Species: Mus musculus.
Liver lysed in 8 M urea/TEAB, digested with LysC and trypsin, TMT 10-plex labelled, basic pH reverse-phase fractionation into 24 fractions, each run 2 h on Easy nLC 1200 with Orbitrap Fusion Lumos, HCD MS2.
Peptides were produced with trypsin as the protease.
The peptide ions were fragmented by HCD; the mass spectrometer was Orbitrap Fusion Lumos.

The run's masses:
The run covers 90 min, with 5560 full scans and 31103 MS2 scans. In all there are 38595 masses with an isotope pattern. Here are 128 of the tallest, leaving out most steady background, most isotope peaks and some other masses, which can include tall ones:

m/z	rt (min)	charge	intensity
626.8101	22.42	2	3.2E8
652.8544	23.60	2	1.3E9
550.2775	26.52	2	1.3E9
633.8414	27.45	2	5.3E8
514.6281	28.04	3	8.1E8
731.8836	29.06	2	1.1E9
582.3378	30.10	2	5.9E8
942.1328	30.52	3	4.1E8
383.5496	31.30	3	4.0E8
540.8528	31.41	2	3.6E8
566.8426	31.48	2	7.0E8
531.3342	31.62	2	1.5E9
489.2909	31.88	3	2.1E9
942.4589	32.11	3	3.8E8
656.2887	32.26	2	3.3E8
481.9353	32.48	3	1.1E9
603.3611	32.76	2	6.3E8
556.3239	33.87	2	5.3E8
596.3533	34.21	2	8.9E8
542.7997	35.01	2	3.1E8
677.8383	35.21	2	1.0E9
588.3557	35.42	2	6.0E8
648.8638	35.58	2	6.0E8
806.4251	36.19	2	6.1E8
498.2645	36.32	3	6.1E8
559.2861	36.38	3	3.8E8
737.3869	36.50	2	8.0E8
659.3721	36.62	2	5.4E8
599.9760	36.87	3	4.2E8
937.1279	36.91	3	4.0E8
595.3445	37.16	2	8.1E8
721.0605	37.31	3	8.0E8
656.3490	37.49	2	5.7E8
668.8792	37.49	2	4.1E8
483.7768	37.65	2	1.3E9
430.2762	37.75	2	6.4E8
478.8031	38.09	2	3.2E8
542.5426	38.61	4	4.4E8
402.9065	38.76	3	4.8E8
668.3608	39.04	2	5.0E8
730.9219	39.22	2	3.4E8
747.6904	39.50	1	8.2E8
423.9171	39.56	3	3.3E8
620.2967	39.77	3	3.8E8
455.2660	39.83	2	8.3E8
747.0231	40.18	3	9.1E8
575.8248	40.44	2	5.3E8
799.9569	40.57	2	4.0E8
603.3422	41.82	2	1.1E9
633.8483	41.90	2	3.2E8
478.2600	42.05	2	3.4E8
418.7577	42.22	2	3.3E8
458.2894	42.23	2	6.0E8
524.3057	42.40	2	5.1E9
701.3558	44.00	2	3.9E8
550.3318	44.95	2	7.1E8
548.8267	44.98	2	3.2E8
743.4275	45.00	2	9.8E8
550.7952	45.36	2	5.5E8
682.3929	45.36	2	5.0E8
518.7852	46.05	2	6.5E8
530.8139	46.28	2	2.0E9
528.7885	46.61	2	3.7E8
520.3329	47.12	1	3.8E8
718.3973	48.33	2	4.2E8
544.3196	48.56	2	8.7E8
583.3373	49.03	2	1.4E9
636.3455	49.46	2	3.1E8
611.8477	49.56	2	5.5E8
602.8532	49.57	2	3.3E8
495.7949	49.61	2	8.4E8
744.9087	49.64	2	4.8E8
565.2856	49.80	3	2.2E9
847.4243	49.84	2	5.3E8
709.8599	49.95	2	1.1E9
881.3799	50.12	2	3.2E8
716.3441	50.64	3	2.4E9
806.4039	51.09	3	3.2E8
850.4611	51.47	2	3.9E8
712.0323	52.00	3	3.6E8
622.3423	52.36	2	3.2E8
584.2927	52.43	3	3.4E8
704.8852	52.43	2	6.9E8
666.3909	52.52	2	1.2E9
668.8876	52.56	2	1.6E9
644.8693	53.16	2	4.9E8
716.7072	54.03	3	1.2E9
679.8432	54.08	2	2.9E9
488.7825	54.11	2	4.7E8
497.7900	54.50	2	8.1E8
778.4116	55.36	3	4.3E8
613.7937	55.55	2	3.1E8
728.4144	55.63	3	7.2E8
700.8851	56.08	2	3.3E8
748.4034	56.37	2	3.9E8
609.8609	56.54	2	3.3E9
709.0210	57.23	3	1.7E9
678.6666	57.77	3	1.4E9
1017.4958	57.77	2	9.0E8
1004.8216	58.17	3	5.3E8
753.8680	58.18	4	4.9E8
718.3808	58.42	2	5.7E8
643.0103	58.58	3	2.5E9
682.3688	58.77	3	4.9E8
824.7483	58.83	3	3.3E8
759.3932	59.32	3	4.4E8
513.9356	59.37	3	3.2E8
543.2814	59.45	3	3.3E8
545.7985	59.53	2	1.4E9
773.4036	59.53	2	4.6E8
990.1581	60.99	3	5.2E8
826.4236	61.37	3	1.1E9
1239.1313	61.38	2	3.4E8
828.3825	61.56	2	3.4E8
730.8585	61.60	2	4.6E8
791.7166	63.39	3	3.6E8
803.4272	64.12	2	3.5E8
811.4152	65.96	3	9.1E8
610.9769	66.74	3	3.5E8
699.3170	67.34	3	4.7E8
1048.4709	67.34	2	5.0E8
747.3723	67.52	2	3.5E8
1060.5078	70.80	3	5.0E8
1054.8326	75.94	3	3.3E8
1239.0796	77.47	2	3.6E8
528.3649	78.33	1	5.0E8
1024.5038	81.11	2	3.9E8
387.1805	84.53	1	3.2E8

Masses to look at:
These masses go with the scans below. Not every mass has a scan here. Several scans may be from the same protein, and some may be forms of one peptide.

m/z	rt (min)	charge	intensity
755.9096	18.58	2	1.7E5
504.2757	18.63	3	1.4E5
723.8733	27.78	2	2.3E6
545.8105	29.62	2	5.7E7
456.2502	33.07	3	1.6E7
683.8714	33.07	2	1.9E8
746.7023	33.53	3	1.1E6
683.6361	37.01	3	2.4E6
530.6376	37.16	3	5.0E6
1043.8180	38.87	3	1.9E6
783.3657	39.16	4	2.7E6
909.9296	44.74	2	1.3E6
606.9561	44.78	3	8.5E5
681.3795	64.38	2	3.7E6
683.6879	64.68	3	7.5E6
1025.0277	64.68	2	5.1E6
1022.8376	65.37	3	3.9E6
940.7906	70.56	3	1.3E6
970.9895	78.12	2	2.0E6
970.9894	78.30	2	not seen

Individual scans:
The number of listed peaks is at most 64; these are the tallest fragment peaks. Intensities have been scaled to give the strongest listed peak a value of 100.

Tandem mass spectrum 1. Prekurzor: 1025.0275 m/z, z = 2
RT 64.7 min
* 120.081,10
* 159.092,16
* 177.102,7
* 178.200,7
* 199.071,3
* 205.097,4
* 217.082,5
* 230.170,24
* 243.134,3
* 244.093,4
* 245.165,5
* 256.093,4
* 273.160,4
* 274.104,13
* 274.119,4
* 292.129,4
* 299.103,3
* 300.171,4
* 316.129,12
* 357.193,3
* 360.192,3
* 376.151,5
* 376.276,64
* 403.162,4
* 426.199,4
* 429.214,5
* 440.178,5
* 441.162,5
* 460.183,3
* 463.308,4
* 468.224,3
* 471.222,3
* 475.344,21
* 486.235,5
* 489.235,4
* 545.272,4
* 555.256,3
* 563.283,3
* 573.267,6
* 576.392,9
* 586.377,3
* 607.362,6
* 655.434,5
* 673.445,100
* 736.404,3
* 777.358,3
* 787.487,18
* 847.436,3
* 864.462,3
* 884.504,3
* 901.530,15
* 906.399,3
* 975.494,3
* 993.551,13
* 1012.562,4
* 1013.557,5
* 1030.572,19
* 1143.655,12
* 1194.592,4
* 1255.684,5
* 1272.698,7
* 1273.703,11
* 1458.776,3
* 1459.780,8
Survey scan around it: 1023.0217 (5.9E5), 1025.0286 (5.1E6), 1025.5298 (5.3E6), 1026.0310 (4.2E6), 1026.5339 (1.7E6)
Matches:
1. GFSEGLWEIENNPTVK[+229.1629] 0.99
Source protein: Hepatoma-derived growth factor (Hdgf, P51859)
Annotated peaks:
mz,ion
376.276,y1
475.344,y2
576.392,y3
673.445,y4
787.487,y5
901.530,y6
1030.572,y7
1143.655,y8
1272.698,y9
1458.776,y10
205.097,b2
292.129,b3
777.358,b7
906.399,b8
655.434,y4-18
884.504,y6-17
1012.562,y7-18
1255.684,y9-17
274.119,b3-18
403.162,b4-18
460.183,b5-18
573.267,b6-18
177.102,a2
199.071,internal SE-18
217.082,internal SE
243.134,internal EI
244.093,internal EN
256.093,internal SEG-18
274.104,internal SEG
300.171,internal LW
316.129,internal WE
357.193,internal GLW
429.214,internal LWE
471.222,internal IENN
486.235,internal EGLW
120.081,Imm-F
159.092,Imm-W
230.170,tag ion
1013.557,y7-18+i
1273.703,y9+i

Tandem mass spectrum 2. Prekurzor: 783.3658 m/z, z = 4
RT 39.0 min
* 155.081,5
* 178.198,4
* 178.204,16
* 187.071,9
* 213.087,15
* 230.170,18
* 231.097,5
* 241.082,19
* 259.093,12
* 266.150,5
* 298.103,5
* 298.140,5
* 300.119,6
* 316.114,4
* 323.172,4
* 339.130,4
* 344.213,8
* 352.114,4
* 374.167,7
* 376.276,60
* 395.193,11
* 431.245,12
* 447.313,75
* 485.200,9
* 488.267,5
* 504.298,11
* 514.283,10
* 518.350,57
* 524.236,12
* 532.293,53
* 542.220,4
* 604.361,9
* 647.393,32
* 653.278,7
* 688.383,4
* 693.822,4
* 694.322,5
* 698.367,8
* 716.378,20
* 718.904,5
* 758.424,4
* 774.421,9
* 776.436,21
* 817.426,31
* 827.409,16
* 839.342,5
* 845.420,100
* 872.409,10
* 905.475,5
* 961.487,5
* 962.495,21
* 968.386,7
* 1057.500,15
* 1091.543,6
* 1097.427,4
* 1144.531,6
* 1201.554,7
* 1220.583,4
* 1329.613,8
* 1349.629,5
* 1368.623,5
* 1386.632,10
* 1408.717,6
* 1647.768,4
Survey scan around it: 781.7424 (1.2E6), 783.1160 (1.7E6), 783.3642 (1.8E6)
Matches:
1. [+229.1629]-NSTPSEPDSGQGPPAEEEEGEEEAAK[+229.1629] as its M+1 isotope 0.99
Source protein: Hepatoma-derived growth factor (Hdgf, P51859)
Annotated peaks:
mz,ion
376.276,y1
447.313,y2
518.350,y3
647.393,y4
776.436,y5
905.475,y6
962.495,y7
1091.543,y8
1220.583,y9
1349.629,y10
872.409,y14^2
344.213,b1
431.245,b2
532.293,b3
716.378,b5
845.420,b6
1057.500,b8
1144.531,b9
1201.554,b10
1329.613,b11
1386.632,b12
758.424,y5-18
514.283,b3-18
698.367,b5-18
827.409,b6-18
1368.623,b12-18
504.298,a3
688.383,a5
817.426,a6
155.081,internal GP
187.071,internal EG
213.087,internal PD
231.097,internal EE-28
241.082,internal EE-18
259.093,internal EE
266.150,internal PPA
298.103,internal EEG-18
298.140,internal PAE
300.119,internal PDS
316.114,internal EEG
323.172,internal GPPA
395.193,internal PPAE
485.200,internal PDSGQ
524.236,internal PPAEE
542.220,internal PDSGQG
653.278,internal PPAEEE
230.170,tag ion

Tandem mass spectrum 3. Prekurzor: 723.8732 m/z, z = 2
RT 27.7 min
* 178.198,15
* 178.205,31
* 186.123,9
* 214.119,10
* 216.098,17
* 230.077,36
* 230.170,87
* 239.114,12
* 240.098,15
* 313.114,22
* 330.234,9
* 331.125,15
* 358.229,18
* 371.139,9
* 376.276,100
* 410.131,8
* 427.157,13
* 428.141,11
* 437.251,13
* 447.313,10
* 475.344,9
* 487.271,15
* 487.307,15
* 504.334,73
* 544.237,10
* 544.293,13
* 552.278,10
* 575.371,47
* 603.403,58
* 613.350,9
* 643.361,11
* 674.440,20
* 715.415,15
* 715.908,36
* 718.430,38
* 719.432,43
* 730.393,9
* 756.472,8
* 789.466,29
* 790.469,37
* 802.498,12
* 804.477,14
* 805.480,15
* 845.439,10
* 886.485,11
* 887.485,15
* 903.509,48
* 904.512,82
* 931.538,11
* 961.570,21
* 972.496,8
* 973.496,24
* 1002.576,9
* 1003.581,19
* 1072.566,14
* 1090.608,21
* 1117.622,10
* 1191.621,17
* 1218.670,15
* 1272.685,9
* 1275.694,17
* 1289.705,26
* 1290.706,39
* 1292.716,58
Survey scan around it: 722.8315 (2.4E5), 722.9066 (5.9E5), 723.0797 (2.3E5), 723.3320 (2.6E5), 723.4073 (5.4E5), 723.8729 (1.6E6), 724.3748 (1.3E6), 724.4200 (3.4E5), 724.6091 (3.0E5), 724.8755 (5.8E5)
Matches:
1. DNTNVNADVQK[+229.1629] 0.99
Source protein: E3 ubiquitin-protein ligase MIB1 (Mib1, Q80SY4)
Annotated peaks:
mz,ion
376.276,y1
504.334,y2
603.403,y3
718.430,y4
789.466,y5
903.509,y6
1002.576,y7
230.077,b2
331.125,b3
544.237,b5
487.307,y2-17
886.485,y6-17
313.114,b3-18
427.157,b4-18
428.141,b4-17
230.170,tag ion

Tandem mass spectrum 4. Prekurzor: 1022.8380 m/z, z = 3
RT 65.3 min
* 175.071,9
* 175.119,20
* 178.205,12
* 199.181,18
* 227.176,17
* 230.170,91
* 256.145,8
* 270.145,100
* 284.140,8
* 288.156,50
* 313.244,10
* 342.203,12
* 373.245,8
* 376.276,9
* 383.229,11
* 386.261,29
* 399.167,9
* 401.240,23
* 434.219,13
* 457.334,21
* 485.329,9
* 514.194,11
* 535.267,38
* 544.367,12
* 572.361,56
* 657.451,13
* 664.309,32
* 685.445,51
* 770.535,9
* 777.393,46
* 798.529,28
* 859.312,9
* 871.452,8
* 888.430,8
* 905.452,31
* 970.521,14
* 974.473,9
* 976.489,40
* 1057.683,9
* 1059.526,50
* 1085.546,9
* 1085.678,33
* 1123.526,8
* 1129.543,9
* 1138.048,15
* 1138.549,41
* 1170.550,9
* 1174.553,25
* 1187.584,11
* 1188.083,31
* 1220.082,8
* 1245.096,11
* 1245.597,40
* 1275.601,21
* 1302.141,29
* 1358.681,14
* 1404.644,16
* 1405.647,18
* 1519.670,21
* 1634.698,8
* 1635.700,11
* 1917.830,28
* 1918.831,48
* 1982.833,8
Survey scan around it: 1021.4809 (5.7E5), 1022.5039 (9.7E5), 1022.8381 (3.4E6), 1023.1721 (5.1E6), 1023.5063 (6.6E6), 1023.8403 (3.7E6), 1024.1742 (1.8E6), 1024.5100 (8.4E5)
Matches:
1. SSILLDVK[+229.1629]PWDDETDM[+15.9949]AQLETC[+57.0215]VR 0.99
Source protein: Elongation factor 1-delta (Eef1d, P57776)
Annotated peaks:
mz,ion
175.119,y1
434.219,y3
535.267,y4
664.309,y5
777.393,y6
905.452,y7
976.489,y8
1123.526,y9
175.071,b2
288.156,b3
401.240,b4
1085.678,b8
888.430,y7-17
1059.526,y9-64
1174.553,y10-64
1275.601,y11-64
1404.644,y12-64
1519.670,y13-64
1634.698,y14-64
1917.830,y16-64
270.145,b3-18
383.229,b4-18
373.245,a4
1057.683,a8
342.203,internal LLD
399.167,internal PWD
514.194,internal PWDD
572.361,internal DVK[+229.1629]
685.445,internal LDVK[+229.1629]
230.170,tag ion
1405.647,y12-64+i
1635.700,y14-64+i
1918.831,y16-64+i

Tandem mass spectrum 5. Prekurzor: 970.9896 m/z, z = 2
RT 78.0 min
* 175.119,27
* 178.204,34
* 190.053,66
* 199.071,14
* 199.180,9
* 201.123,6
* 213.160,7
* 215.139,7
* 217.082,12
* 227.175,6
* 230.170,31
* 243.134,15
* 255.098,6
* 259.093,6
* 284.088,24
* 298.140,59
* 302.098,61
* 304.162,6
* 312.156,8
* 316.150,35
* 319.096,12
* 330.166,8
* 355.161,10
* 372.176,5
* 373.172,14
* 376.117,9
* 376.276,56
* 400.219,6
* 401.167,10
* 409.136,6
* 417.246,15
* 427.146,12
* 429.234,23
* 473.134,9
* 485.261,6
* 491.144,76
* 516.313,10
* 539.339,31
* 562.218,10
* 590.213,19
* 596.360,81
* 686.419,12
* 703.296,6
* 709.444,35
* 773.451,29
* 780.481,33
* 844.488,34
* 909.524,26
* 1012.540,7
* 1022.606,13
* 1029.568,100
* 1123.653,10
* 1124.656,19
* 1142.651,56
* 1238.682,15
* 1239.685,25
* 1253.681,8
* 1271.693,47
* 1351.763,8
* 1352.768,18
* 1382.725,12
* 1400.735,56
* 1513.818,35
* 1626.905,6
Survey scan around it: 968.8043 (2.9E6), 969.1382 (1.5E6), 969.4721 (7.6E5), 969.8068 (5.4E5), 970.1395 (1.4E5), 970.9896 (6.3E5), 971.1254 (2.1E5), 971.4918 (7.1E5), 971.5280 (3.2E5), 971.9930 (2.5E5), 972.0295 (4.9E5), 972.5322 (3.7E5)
Matches:
1. [+42.0106]-M[+15.9949]EGDVLDTLEALGYK[+229.1629] 0.99
Source protein: Protein FAM98B (Fam98b, Q80VD1)
Annotated peaks:
mz,ion
376.276,y1
539.339,y2
596.360,y3
709.444,y4
780.481,y5
909.524,y6
1022.606,y7
1123.653,y8
1238.682,y9
1351.763,y10
190.053,b1
319.096,b2
376.117,b3
491.144,b4
590.213,b5
703.296,b6
255.098,b2-64
427.146,b4-64
473.134,b4-18
562.218,a5
284.088,internal EGD-18
302.098,internal EGD
312.156,internal LDT-18
330.166,internal LDT
401.167,internal EGDV
429.234,internal VLDT
230.170,tag ion

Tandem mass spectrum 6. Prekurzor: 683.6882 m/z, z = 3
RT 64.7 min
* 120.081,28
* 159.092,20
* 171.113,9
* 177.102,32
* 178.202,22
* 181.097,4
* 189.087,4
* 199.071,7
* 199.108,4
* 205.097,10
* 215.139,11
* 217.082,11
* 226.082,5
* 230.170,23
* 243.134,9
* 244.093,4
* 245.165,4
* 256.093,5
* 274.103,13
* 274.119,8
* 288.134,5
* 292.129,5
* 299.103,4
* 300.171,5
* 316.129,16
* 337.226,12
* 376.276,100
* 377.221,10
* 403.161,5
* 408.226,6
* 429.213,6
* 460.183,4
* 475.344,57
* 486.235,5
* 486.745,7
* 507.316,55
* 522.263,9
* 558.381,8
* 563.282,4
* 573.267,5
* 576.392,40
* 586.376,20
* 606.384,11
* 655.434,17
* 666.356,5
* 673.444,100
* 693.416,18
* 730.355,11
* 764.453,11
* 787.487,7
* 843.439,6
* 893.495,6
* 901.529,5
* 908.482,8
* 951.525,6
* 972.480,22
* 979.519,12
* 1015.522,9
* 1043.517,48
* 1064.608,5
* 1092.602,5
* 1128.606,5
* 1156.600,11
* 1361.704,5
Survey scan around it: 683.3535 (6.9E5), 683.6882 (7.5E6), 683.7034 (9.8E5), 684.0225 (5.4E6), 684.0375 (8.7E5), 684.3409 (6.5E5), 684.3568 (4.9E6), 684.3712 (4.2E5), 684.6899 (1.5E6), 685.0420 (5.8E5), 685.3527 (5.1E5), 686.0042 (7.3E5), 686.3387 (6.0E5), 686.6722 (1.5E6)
The same neutral mass as scan 1, in a different charge state and at about the same time. The peaks in common include scan 1's b2, b3, y1, y2, y3, y4, y5 and y6.
Matches:
1. GFSEGLWEIENNPTVK[+229.1629] 0.99
Source protein: Hepatoma-derived growth factor (Hdgf, P51859)
Annotated peaks:
mz,ion
376.276,y1
475.344,y2
576.392,y3
673.444,y4
337.226,y4^2
787.487,y5
901.529,y6
205.097,b2
292.129,b3
558.381,y3-18
655.434,y4-18
274.119,b3-18
403.161,b4-18
460.183,b5-18
573.267,b6-18
177.102,a2
171.113,internal GL
181.097,internal PT-18
189.087,internal SE-28
199.071,internal SE-18
199.108,internal PT
215.139,internal EI-28
217.082,internal SE
226.082,internal EN-18
243.134,internal EI
244.093,internal EN
256.093,internal SEG-18
274.103,internal SEG
288.134,internal WE-28
300.171,internal LW
316.129,internal WE
429.213,internal LWE
486.235,internal EGLW
120.081,Imm-F
159.092,Imm-W
230.170,tag ion

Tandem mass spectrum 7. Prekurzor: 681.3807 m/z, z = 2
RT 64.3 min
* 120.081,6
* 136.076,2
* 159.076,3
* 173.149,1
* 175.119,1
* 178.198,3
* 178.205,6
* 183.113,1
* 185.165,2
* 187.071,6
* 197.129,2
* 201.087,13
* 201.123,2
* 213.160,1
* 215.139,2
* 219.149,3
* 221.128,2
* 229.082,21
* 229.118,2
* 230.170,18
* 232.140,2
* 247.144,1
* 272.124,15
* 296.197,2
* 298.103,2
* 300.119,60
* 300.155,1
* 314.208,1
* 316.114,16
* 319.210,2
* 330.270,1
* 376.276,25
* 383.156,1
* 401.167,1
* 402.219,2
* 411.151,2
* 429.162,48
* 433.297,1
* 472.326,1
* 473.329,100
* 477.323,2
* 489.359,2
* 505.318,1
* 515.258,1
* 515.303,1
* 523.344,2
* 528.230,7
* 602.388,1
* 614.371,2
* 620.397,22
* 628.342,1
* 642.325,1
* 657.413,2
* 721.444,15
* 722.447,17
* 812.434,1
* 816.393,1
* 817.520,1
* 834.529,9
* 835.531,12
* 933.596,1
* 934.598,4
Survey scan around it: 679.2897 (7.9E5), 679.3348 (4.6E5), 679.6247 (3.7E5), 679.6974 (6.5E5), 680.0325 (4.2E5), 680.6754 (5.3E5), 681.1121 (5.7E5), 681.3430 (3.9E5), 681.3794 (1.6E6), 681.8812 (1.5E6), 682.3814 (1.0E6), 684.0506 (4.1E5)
Matches:
1. [+42.0106]-ADAEVITFPK[+229.1629] 0.99
Source protein: H/ACA ribonucleoprotein complex subunit DKC1 (Dkc1, Q9ESX5)
Annotated peaks:
mz,ion
376.276,y1
473.329,y2
620.397,y3
721.444,y4
834.529,y5
933.596,y6
229.082,b2
300.119,b3
429.162,b4
528.230,b5
602.388,y3-18
411.151,b4-18
201.087,a2
272.124,a3
401.167,a4
159.076,internal DA-28
185.165,internal VI-28
187.071,internal DA
197.129,internal IT-18
201.123,internal EV-28
213.160,internal VI
215.139,internal IT
229.118,internal EV
296.197,internal VIT-18
298.103,internal DAE-18
300.155,internal AEV
314.208,internal VIT
316.114,internal DAE
120.081,Imm-F
230.170,tag ion

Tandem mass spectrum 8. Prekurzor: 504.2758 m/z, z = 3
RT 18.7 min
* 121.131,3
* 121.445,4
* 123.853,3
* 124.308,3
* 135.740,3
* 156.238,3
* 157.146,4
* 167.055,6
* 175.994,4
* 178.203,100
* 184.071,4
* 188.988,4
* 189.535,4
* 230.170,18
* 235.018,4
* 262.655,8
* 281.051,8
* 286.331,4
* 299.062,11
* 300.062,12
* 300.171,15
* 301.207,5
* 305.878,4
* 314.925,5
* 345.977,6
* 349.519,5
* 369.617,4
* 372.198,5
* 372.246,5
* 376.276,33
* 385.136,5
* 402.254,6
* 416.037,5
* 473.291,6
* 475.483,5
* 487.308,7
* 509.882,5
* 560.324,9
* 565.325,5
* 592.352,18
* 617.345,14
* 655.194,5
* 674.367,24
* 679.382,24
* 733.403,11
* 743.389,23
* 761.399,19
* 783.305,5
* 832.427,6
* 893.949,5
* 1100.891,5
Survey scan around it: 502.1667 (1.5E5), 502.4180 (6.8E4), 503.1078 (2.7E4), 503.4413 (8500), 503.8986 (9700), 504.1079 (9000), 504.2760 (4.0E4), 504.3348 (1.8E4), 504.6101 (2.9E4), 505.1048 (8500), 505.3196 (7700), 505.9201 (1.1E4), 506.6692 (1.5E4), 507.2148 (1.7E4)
Matches:
1. [+229.1629]-AATSGGSASSEK[+229.1629] 0.99
Source protein: Electron transfer flavoprotein subunit alpha, mitochondrial (Etfa, Q99LC5)
Annotated peaks:
mz,ion
376.276,y1
592.352,y3
679.382,y4
301.207,b1
372.246,b2
473.291,b3
560.324,b4
617.345,b5
674.367,b6
761.399,b7
487.308,y2-18
743.389,b7-18
733.403,a7
230.170,tag ion

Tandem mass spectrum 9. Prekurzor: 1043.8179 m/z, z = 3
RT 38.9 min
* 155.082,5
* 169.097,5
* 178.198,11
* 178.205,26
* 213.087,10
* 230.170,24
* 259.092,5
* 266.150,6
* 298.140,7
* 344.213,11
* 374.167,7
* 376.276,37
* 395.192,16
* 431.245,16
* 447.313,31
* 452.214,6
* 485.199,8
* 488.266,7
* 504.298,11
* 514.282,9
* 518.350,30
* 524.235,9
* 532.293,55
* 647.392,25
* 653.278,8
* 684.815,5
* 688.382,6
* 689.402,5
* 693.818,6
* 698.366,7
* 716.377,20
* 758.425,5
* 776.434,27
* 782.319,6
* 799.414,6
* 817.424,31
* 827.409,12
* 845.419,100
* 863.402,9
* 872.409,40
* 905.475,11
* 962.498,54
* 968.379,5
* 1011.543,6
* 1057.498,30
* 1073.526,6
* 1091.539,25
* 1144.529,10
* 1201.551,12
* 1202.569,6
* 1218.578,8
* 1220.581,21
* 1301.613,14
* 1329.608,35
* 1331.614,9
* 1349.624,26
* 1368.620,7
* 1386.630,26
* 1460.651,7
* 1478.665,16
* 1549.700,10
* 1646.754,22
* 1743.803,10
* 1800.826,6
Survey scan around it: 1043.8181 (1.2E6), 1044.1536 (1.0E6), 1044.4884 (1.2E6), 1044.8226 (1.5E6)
Matches:
1. [+229.1629]-NSTPSEPDSGQGPPAEEEEGEEEAAK[+229.1629] 0.99
Source protein: Hepatoma-derived growth factor (Hdgf, P51859)
Annotated peaks:
mz,ion
376.276,y1
447.313,y2
518.350,y3
647.392,y4
776.434,y5
905.475,y6
962.498,y7
1091.539,y8
1220.581,y9
1349.624,y10
1478.665,y11
1549.700,y12
1646.754,y13
1743.803,y14
872.409,y14^2
1800.826,y15
344.213,b1
431.245,b2
532.293,b3
716.377,b5
845.419,b6
1057.498,b8
1144.529,b9
1201.551,b10
1329.608,b11
1386.630,b12
758.425,y5-18
1073.526,y8-18
1202.569,y9-18
1331.614,y10-18
1460.651,y11-18
863.402,y14-18^2
514.282,b3-18
698.366,b5-18
827.409,b6-18
1368.620,b12-18
504.298,a3
688.382,a5
817.424,a6
1301.613,a11
155.082,internal GP
169.097,internal PA
213.087,internal PD
259.092,internal EE
266.150,internal PPA
298.140,internal PAE
395.192,internal PPAE
485.199,internal PDSGQ
524.235,internal PPAEE
653.278,internal PPAEEE
230.170,tag ion

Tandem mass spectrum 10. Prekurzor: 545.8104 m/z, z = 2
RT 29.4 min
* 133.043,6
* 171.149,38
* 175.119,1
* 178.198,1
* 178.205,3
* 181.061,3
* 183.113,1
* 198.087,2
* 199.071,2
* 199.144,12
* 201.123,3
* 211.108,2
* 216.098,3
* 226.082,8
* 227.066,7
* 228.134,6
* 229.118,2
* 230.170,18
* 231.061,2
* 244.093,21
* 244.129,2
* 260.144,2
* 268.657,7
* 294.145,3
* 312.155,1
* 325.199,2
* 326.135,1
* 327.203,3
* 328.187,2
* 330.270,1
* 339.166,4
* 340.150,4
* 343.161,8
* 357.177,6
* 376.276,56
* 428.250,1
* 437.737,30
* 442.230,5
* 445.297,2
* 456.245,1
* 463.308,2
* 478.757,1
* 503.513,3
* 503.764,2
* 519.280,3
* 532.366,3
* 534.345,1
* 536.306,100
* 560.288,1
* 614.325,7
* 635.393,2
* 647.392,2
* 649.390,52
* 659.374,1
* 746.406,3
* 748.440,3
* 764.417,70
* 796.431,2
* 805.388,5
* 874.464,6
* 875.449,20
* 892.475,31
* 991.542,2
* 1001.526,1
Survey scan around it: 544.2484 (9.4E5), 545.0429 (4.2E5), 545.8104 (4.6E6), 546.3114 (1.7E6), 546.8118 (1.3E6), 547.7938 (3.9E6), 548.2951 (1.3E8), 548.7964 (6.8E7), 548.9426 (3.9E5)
Matches:
1. VVQDLC[+57.0215]K[+229.1629] 0.99
Source protein: Electron transfer flavoprotein subunit alpha, mitochondrial (Etfa, Q99LC5)
Annotated peaks:
mz,ion
376.276,y1
536.306,y2
649.390,y3
764.417,y4
892.475,y5
991.542,y6
199.144,b2
327.203,b3
442.230,b4
519.280,y2-17
746.406,y4-18
874.464,y5-18
875.449,y5-17
437.737,y5-18^2
171.149,a2
201.123,internal DL-28
216.098,internal QD-28
228.134,internal VQ
229.118,internal DL
244.093,internal QD
343.161,internal VQD
357.177,internal QDL
456.245,internal VQDL
133.043,Imm-C(cam)
230.170,tag ion

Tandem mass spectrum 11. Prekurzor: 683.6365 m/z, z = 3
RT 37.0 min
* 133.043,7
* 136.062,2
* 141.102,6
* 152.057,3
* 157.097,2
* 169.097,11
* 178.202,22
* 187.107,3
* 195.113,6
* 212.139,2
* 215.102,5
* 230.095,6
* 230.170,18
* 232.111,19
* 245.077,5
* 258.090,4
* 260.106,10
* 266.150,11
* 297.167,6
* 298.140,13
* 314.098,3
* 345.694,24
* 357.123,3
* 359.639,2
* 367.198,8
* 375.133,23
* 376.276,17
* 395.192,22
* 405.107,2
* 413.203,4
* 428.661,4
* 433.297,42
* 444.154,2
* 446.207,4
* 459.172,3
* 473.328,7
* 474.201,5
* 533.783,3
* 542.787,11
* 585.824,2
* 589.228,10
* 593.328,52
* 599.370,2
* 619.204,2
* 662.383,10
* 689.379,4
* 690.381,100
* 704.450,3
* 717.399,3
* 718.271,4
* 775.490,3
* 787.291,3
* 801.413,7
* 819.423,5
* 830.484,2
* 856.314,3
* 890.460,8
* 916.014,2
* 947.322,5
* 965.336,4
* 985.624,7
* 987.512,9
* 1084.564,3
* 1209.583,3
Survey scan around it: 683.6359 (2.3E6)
Matches:
1. C[+57.0215]VDVDEC[+57.0215]SPPAEPC[+57.0215]GK[+229.1629] 0.99
Source protein: Fibulin-1 (Fbln1, Q08879)
Annotated peaks:
mz,ion
376.276,y1
433.297,y2
593.328,y3
297.167,y3^2
690.381,y4
345.694,y4^2
819.423,y5
890.460,y6
987.512,y7
1084.564,y8
542.787,y8^2
260.106,b2
375.133,b3
474.201,b4
589.228,b5
718.271,b6
965.336,b8
801.413,y5-18
533.783,y8-18^2
357.123,b3-18
947.322,b8-18
133.043,a1
232.111,a2
446.207,a4
141.102,internal PA-28
169.097,internal PA
187.107,internal VD-28
195.113,internal PP
215.102,internal VD
230.095,internal PC[+57.0215]-28
245.077,internal DE
258.090,internal PC[+57.0215]
266.150,internal PPA
298.140,internal PAE
395.192,internal PPAE
405.107,internal DEC[+57.0215]
444.154,internal EPC[+57.0215]G
459.172,internal DVDE
230.170,tag ion

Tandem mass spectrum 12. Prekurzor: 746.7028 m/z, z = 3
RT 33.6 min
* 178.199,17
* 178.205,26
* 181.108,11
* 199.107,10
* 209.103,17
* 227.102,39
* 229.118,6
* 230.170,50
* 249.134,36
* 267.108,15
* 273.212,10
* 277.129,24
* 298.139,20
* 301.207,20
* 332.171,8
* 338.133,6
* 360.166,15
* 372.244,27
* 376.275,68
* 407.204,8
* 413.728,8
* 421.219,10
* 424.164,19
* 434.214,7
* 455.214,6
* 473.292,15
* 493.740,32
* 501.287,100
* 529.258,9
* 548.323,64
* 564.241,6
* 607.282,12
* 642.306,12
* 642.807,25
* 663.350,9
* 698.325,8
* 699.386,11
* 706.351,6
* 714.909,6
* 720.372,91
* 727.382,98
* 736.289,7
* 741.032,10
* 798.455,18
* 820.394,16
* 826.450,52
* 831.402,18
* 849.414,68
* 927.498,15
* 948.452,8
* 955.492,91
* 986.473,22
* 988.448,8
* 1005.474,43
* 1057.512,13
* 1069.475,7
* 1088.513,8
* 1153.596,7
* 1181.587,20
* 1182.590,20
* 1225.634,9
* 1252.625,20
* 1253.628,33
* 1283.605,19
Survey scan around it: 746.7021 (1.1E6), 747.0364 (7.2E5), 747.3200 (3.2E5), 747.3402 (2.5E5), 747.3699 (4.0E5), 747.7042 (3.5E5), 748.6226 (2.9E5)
Matches:
1. [+229.1629]-AAEPEVEPEAHEGDGDK[+229.1629] 0.99
Source protein: Hepatoma-derived growth factor (Hdgf, P51859)
Annotated peaks:
mz,ion
376.275,y1
548.323,y3
663.350,y4
720.372,y5
849.414,y6
986.473,y7
493.740,y7^2
1057.512,y8
529.258,y8^2
1283.605,y10
642.306,y10^2
301.207,b1
372.244,b2
501.287,b3
727.382,b5
826.450,b6
955.492,b7
1181.587,b9
1252.625,b10
831.402,y6-18
273.212,a1
473.292,a3
699.386,a5
798.455,a6
927.498,a7
1153.596,a9
741.032,precursor-17^3
181.108,internal AH-28
199.107,internal EP-28
209.103,internal AH
227.102,internal EP
229.118,internal EV
267.108,internal HE
298.139,internal AEP
455.214,internal EPEV
564.241,internal PEAHE
230.170,tag ion
1182.590,b9+i

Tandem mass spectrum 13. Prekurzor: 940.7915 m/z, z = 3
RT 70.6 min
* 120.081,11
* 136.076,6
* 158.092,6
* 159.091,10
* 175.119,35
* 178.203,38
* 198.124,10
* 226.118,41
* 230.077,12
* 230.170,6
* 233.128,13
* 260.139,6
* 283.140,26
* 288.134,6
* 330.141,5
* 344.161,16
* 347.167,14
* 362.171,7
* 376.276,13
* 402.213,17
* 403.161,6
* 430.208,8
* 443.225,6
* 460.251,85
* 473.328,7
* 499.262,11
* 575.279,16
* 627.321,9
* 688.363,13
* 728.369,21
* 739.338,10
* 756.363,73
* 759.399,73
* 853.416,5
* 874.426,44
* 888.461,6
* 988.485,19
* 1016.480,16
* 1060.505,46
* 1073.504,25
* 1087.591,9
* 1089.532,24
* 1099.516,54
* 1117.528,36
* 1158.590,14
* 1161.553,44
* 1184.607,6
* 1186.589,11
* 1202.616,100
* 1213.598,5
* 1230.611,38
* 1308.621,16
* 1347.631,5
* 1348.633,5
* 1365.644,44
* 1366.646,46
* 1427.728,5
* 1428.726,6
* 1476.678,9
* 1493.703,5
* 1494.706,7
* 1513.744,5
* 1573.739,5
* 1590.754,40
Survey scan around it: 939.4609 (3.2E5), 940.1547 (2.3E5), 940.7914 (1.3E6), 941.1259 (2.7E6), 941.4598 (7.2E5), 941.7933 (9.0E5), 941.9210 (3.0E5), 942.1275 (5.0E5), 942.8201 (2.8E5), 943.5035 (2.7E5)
Matches:
1. DNIRQEPYTLPQGFTWDALDLGDR 0.99
Source protein: Glycylpeptide N-tetradecanoyltransferase 1 (Nmt1, O70310)
Annotated peaks:
mz,ion
175.119,y1
347.167,y3
460.251,y4
575.279,y5
688.363,y6
759.399,y7
874.426,y8
1060.505,y9
1161.553,y10
1308.621,y11
1365.644,y12
1493.703,y13
1590.754,y14
230.077,b2
499.262,b4
627.321,b5
756.363,b6
853.416,b7
1016.480,b8
1117.528,b9
1230.611,b10
728.369,b12^2
158.092,y1-17
330.141,y3-17
443.225,y4-17
1347.631,y12-18
1476.678,y13-17
1573.739,y14-17
739.338,b6-17
1099.516,b9-18
988.485,a8
1089.532,a9
1202.616,a10
198.124,internal PQ-28
226.118,internal PQ
260.139,internal TW-28
283.140,internal PQG
288.134,internal TW
344.161,internal PYT-18
362.171,internal PYT
403.161,internal TWD
430.208,internal PQGF
120.081,Imm-F
136.076,Imm-Y
159.091,Imm-W
1348.633,y12-18+i
1366.646,y12+i
1494.706,y13+i

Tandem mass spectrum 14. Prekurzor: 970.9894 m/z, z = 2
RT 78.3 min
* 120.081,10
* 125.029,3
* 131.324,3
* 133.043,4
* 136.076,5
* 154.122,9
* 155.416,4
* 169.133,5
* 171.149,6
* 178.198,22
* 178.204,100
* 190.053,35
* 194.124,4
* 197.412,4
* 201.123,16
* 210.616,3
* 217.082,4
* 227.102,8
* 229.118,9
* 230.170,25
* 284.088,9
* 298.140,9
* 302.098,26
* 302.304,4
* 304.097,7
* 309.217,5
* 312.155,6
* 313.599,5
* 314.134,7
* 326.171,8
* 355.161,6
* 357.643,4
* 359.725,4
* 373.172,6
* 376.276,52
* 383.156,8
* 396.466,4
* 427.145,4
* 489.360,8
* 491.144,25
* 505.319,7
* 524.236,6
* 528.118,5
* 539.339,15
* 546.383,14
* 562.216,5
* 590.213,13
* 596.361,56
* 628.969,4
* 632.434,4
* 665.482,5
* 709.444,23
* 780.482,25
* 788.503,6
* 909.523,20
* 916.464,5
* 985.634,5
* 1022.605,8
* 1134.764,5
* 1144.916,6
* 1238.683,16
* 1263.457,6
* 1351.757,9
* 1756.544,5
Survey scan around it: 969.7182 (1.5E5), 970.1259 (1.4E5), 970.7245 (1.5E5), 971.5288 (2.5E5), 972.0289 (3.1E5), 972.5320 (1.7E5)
Same precursor as scan 5 and at about the same time. Shared peaks include scan 5's y2, y3, y4, y5, y6, y7, y9 and y10.
Matches:
1. [+42.0106]-M[+15.9949]EGDVLDTLEALGYK[+229.1629] 0.99
Source protein: Protein FAM98B (Fam98b, Q80VD1)
Annotated peaks:
mz,ion
376.276,y1
539.339,y2
596.361,y3
709.444,y4
780.482,y5
909.523,y6
1022.605,y7
1238.683,y9
1351.757,y10
190.053,b1
491.144,b4
590.213,b5
427.145,b4-64
562.216,a5
201.123,internal LD-28
217.082,internal DT
229.118,internal LD
284.088,internal EGD-18
302.098,internal EGD
136.076,Imm-Y
230.170,tag ion

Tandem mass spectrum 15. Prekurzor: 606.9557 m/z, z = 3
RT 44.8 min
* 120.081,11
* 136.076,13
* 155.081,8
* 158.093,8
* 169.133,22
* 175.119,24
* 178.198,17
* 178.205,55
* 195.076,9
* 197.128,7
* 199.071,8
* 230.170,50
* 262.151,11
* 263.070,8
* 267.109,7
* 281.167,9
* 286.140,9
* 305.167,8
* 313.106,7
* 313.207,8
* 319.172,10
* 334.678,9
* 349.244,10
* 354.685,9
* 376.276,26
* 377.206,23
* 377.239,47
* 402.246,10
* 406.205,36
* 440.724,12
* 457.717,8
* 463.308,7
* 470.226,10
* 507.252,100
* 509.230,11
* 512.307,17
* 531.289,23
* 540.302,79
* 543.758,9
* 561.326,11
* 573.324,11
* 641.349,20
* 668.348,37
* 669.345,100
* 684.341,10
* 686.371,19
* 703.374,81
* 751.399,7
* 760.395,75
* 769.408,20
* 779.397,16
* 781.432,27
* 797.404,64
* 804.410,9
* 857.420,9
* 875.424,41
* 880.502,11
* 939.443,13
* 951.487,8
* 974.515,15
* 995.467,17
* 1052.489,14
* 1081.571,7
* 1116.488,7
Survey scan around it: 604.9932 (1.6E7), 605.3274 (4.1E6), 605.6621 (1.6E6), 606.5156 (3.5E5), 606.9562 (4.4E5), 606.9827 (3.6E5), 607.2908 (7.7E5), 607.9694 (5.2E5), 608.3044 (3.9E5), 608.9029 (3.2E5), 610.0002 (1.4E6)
Matches:
1. [+229.1629]-FYEQM[+15.9949]N[+0.9840]GPVTSGSR 0.99
Source protein: Elongation factor 1-delta (Eef1d, P57776)
Annotated peaks:
mz,ion
175.119,y1
262.151,y2
319.172,y3
406.205,y4
507.252,y5
703.374,y7
760.395,y8
875.424,y9
377.239,b1
540.302,b2
669.345,b3
797.404,b4
1116.488,b7
158.093,y1-17
857.420,y9-18
779.397,b4-18
995.467,b6-64
1052.489,b7-64
349.244,a1
512.307,a2
641.349,a3
769.408,a4
155.081,internal GP
169.133,internal PV-28
197.128,internal PV
263.070,internal M[+15.9949]N[+0.9840]
120.081,Imm-F
136.076,Imm-Y
230.170,tag ion

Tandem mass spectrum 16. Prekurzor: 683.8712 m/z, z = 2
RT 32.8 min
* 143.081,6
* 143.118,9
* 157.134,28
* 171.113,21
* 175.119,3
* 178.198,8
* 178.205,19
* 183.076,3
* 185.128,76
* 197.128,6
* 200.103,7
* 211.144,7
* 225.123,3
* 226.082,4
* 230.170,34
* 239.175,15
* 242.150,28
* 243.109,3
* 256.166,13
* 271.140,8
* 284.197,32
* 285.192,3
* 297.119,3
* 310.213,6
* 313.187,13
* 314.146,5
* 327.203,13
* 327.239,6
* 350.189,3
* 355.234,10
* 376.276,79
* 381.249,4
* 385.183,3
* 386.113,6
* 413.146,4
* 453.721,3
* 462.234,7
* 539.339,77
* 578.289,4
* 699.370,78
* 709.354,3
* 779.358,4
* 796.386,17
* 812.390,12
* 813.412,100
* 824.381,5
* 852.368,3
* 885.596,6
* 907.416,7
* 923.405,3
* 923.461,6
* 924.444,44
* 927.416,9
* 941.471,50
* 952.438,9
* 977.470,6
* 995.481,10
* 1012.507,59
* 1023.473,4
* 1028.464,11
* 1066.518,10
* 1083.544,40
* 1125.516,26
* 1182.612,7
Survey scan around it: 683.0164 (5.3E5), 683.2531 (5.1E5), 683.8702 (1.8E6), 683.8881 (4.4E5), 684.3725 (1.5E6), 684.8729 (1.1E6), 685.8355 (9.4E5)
Matches:
1. IAVAAQNC[+57.0215]YK[+229.1629] 0.99
Source protein: Triosephosphate isomerase (Tpi1, P17751)
Annotated peaks:
mz,ion
376.276,y1
539.339,y2
699.370,y3
813.412,y4
941.471,y5
1012.507,y6
1083.544,y7
1182.612,y8
185.128,b2
284.197,b3
355.234,b4
796.386,y4-17
924.444,y5-17
995.481,y6-17
1066.518,y7-17
157.134,a2
327.239,a4
143.081,internal AA
143.118,internal AV-28
171.113,internal AV
200.103,internal AQ
242.150,internal AVA
243.109,internal QN
271.140,internal AAQ
313.187,internal AVAA
314.146,internal AQN
385.183,internal AAQN
230.170,tag ion

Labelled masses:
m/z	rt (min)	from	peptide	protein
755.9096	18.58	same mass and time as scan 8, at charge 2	[+229.1629]-AATSGGSASSEK[+229.1629]	Etfa
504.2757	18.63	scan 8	[+229.1629]-AATSGGSASSEK[+229.1629]	Etfa
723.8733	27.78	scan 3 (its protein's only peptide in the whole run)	DNTNVNADVQK[+229.1629]	Mib1 (rests on one peptide)
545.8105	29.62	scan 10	VVQDLC[+57.0215]K[+229.1629]	Etfa
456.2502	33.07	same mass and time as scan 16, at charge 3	IAVAAQNC[+57.0215]YK[+229.1629]	Tpi1
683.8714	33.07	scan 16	IAVAAQNC[+57.0215]YK[+229.1629]	Tpi1
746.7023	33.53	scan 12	[+229.1629]-AAEPEVEPEAHEGDGDK[+229.1629]	Hdgf
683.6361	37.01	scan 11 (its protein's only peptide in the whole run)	C[+57.0215]VDVDEC[+57.0215]SPPAEPC[+57.0215]GK[+229.1629]	Fbln1 (rests on one peptide)
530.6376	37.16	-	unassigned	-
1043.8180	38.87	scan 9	[+229.1629]-NSTPSEPDSGQGPPAEEEEGEEEAAK[+229.1629]	Hdgf
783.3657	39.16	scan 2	[+229.1629]-NSTPSEPDSGQGPPAEEEEGEEEAAK[+229.1629] as its M+1 isotope	Hdgf
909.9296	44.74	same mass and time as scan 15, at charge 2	[+229.1629]-FYEQM[+15.9949]N[+0.9840]GPVTSGSR	Eef1d
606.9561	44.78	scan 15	[+229.1629]-FYEQM[+15.9949]N[+0.9840]GPVTSGSR	Eef1d
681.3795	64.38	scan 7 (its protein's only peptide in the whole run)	[+42.0106]-ADAEVITFPK[+229.1629]	Dkc1 (rests on one peptide)
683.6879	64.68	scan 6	GFSEGLWEIENNPTVK[+229.1629]	Hdgf
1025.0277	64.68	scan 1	GFSEGLWEIENNPTVK[+229.1629]	Hdgf
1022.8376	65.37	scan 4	SSILLDVK[+229.1629]PWDDETDM[+15.9949]AQLETC[+57.0215]VR	Eef1d
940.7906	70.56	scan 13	DNIRQEPYTLPQGFTWDALDLGDR	Nmt1
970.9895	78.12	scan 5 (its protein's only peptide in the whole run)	[+42.0106]-M[+15.9949]EGDVLDTLEALGYK[+229.1629]	Fam98b (rests on one peptide)
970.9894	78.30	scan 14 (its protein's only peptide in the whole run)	[+42.0106]-M[+15.9949]EGDVLDTLEALGYK[+229.1629]	Fam98b (rests on one peptide)

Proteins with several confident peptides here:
- Scans 1, 2, 6, 9 and 12: 3 peptides of Hepatoma-derived growth factor (Hdgf, P51859). These scans cover residues 81-96, 109-125 and 198-223 of its 237 residues.
- Scans 4 and 15: 2 peptides of Elongation factor 1-delta (Eef1d, P57776). These scans cover residues 25-38 and 196-219 of its 281 residues.
- Scans 8 and 10: 2 peptides of Electron transfer flavoprotein subunit alpha, mitochondrial (Etfa, Q99LC5). These scans cover residues 63-69 and 176-187 of its 333 residues.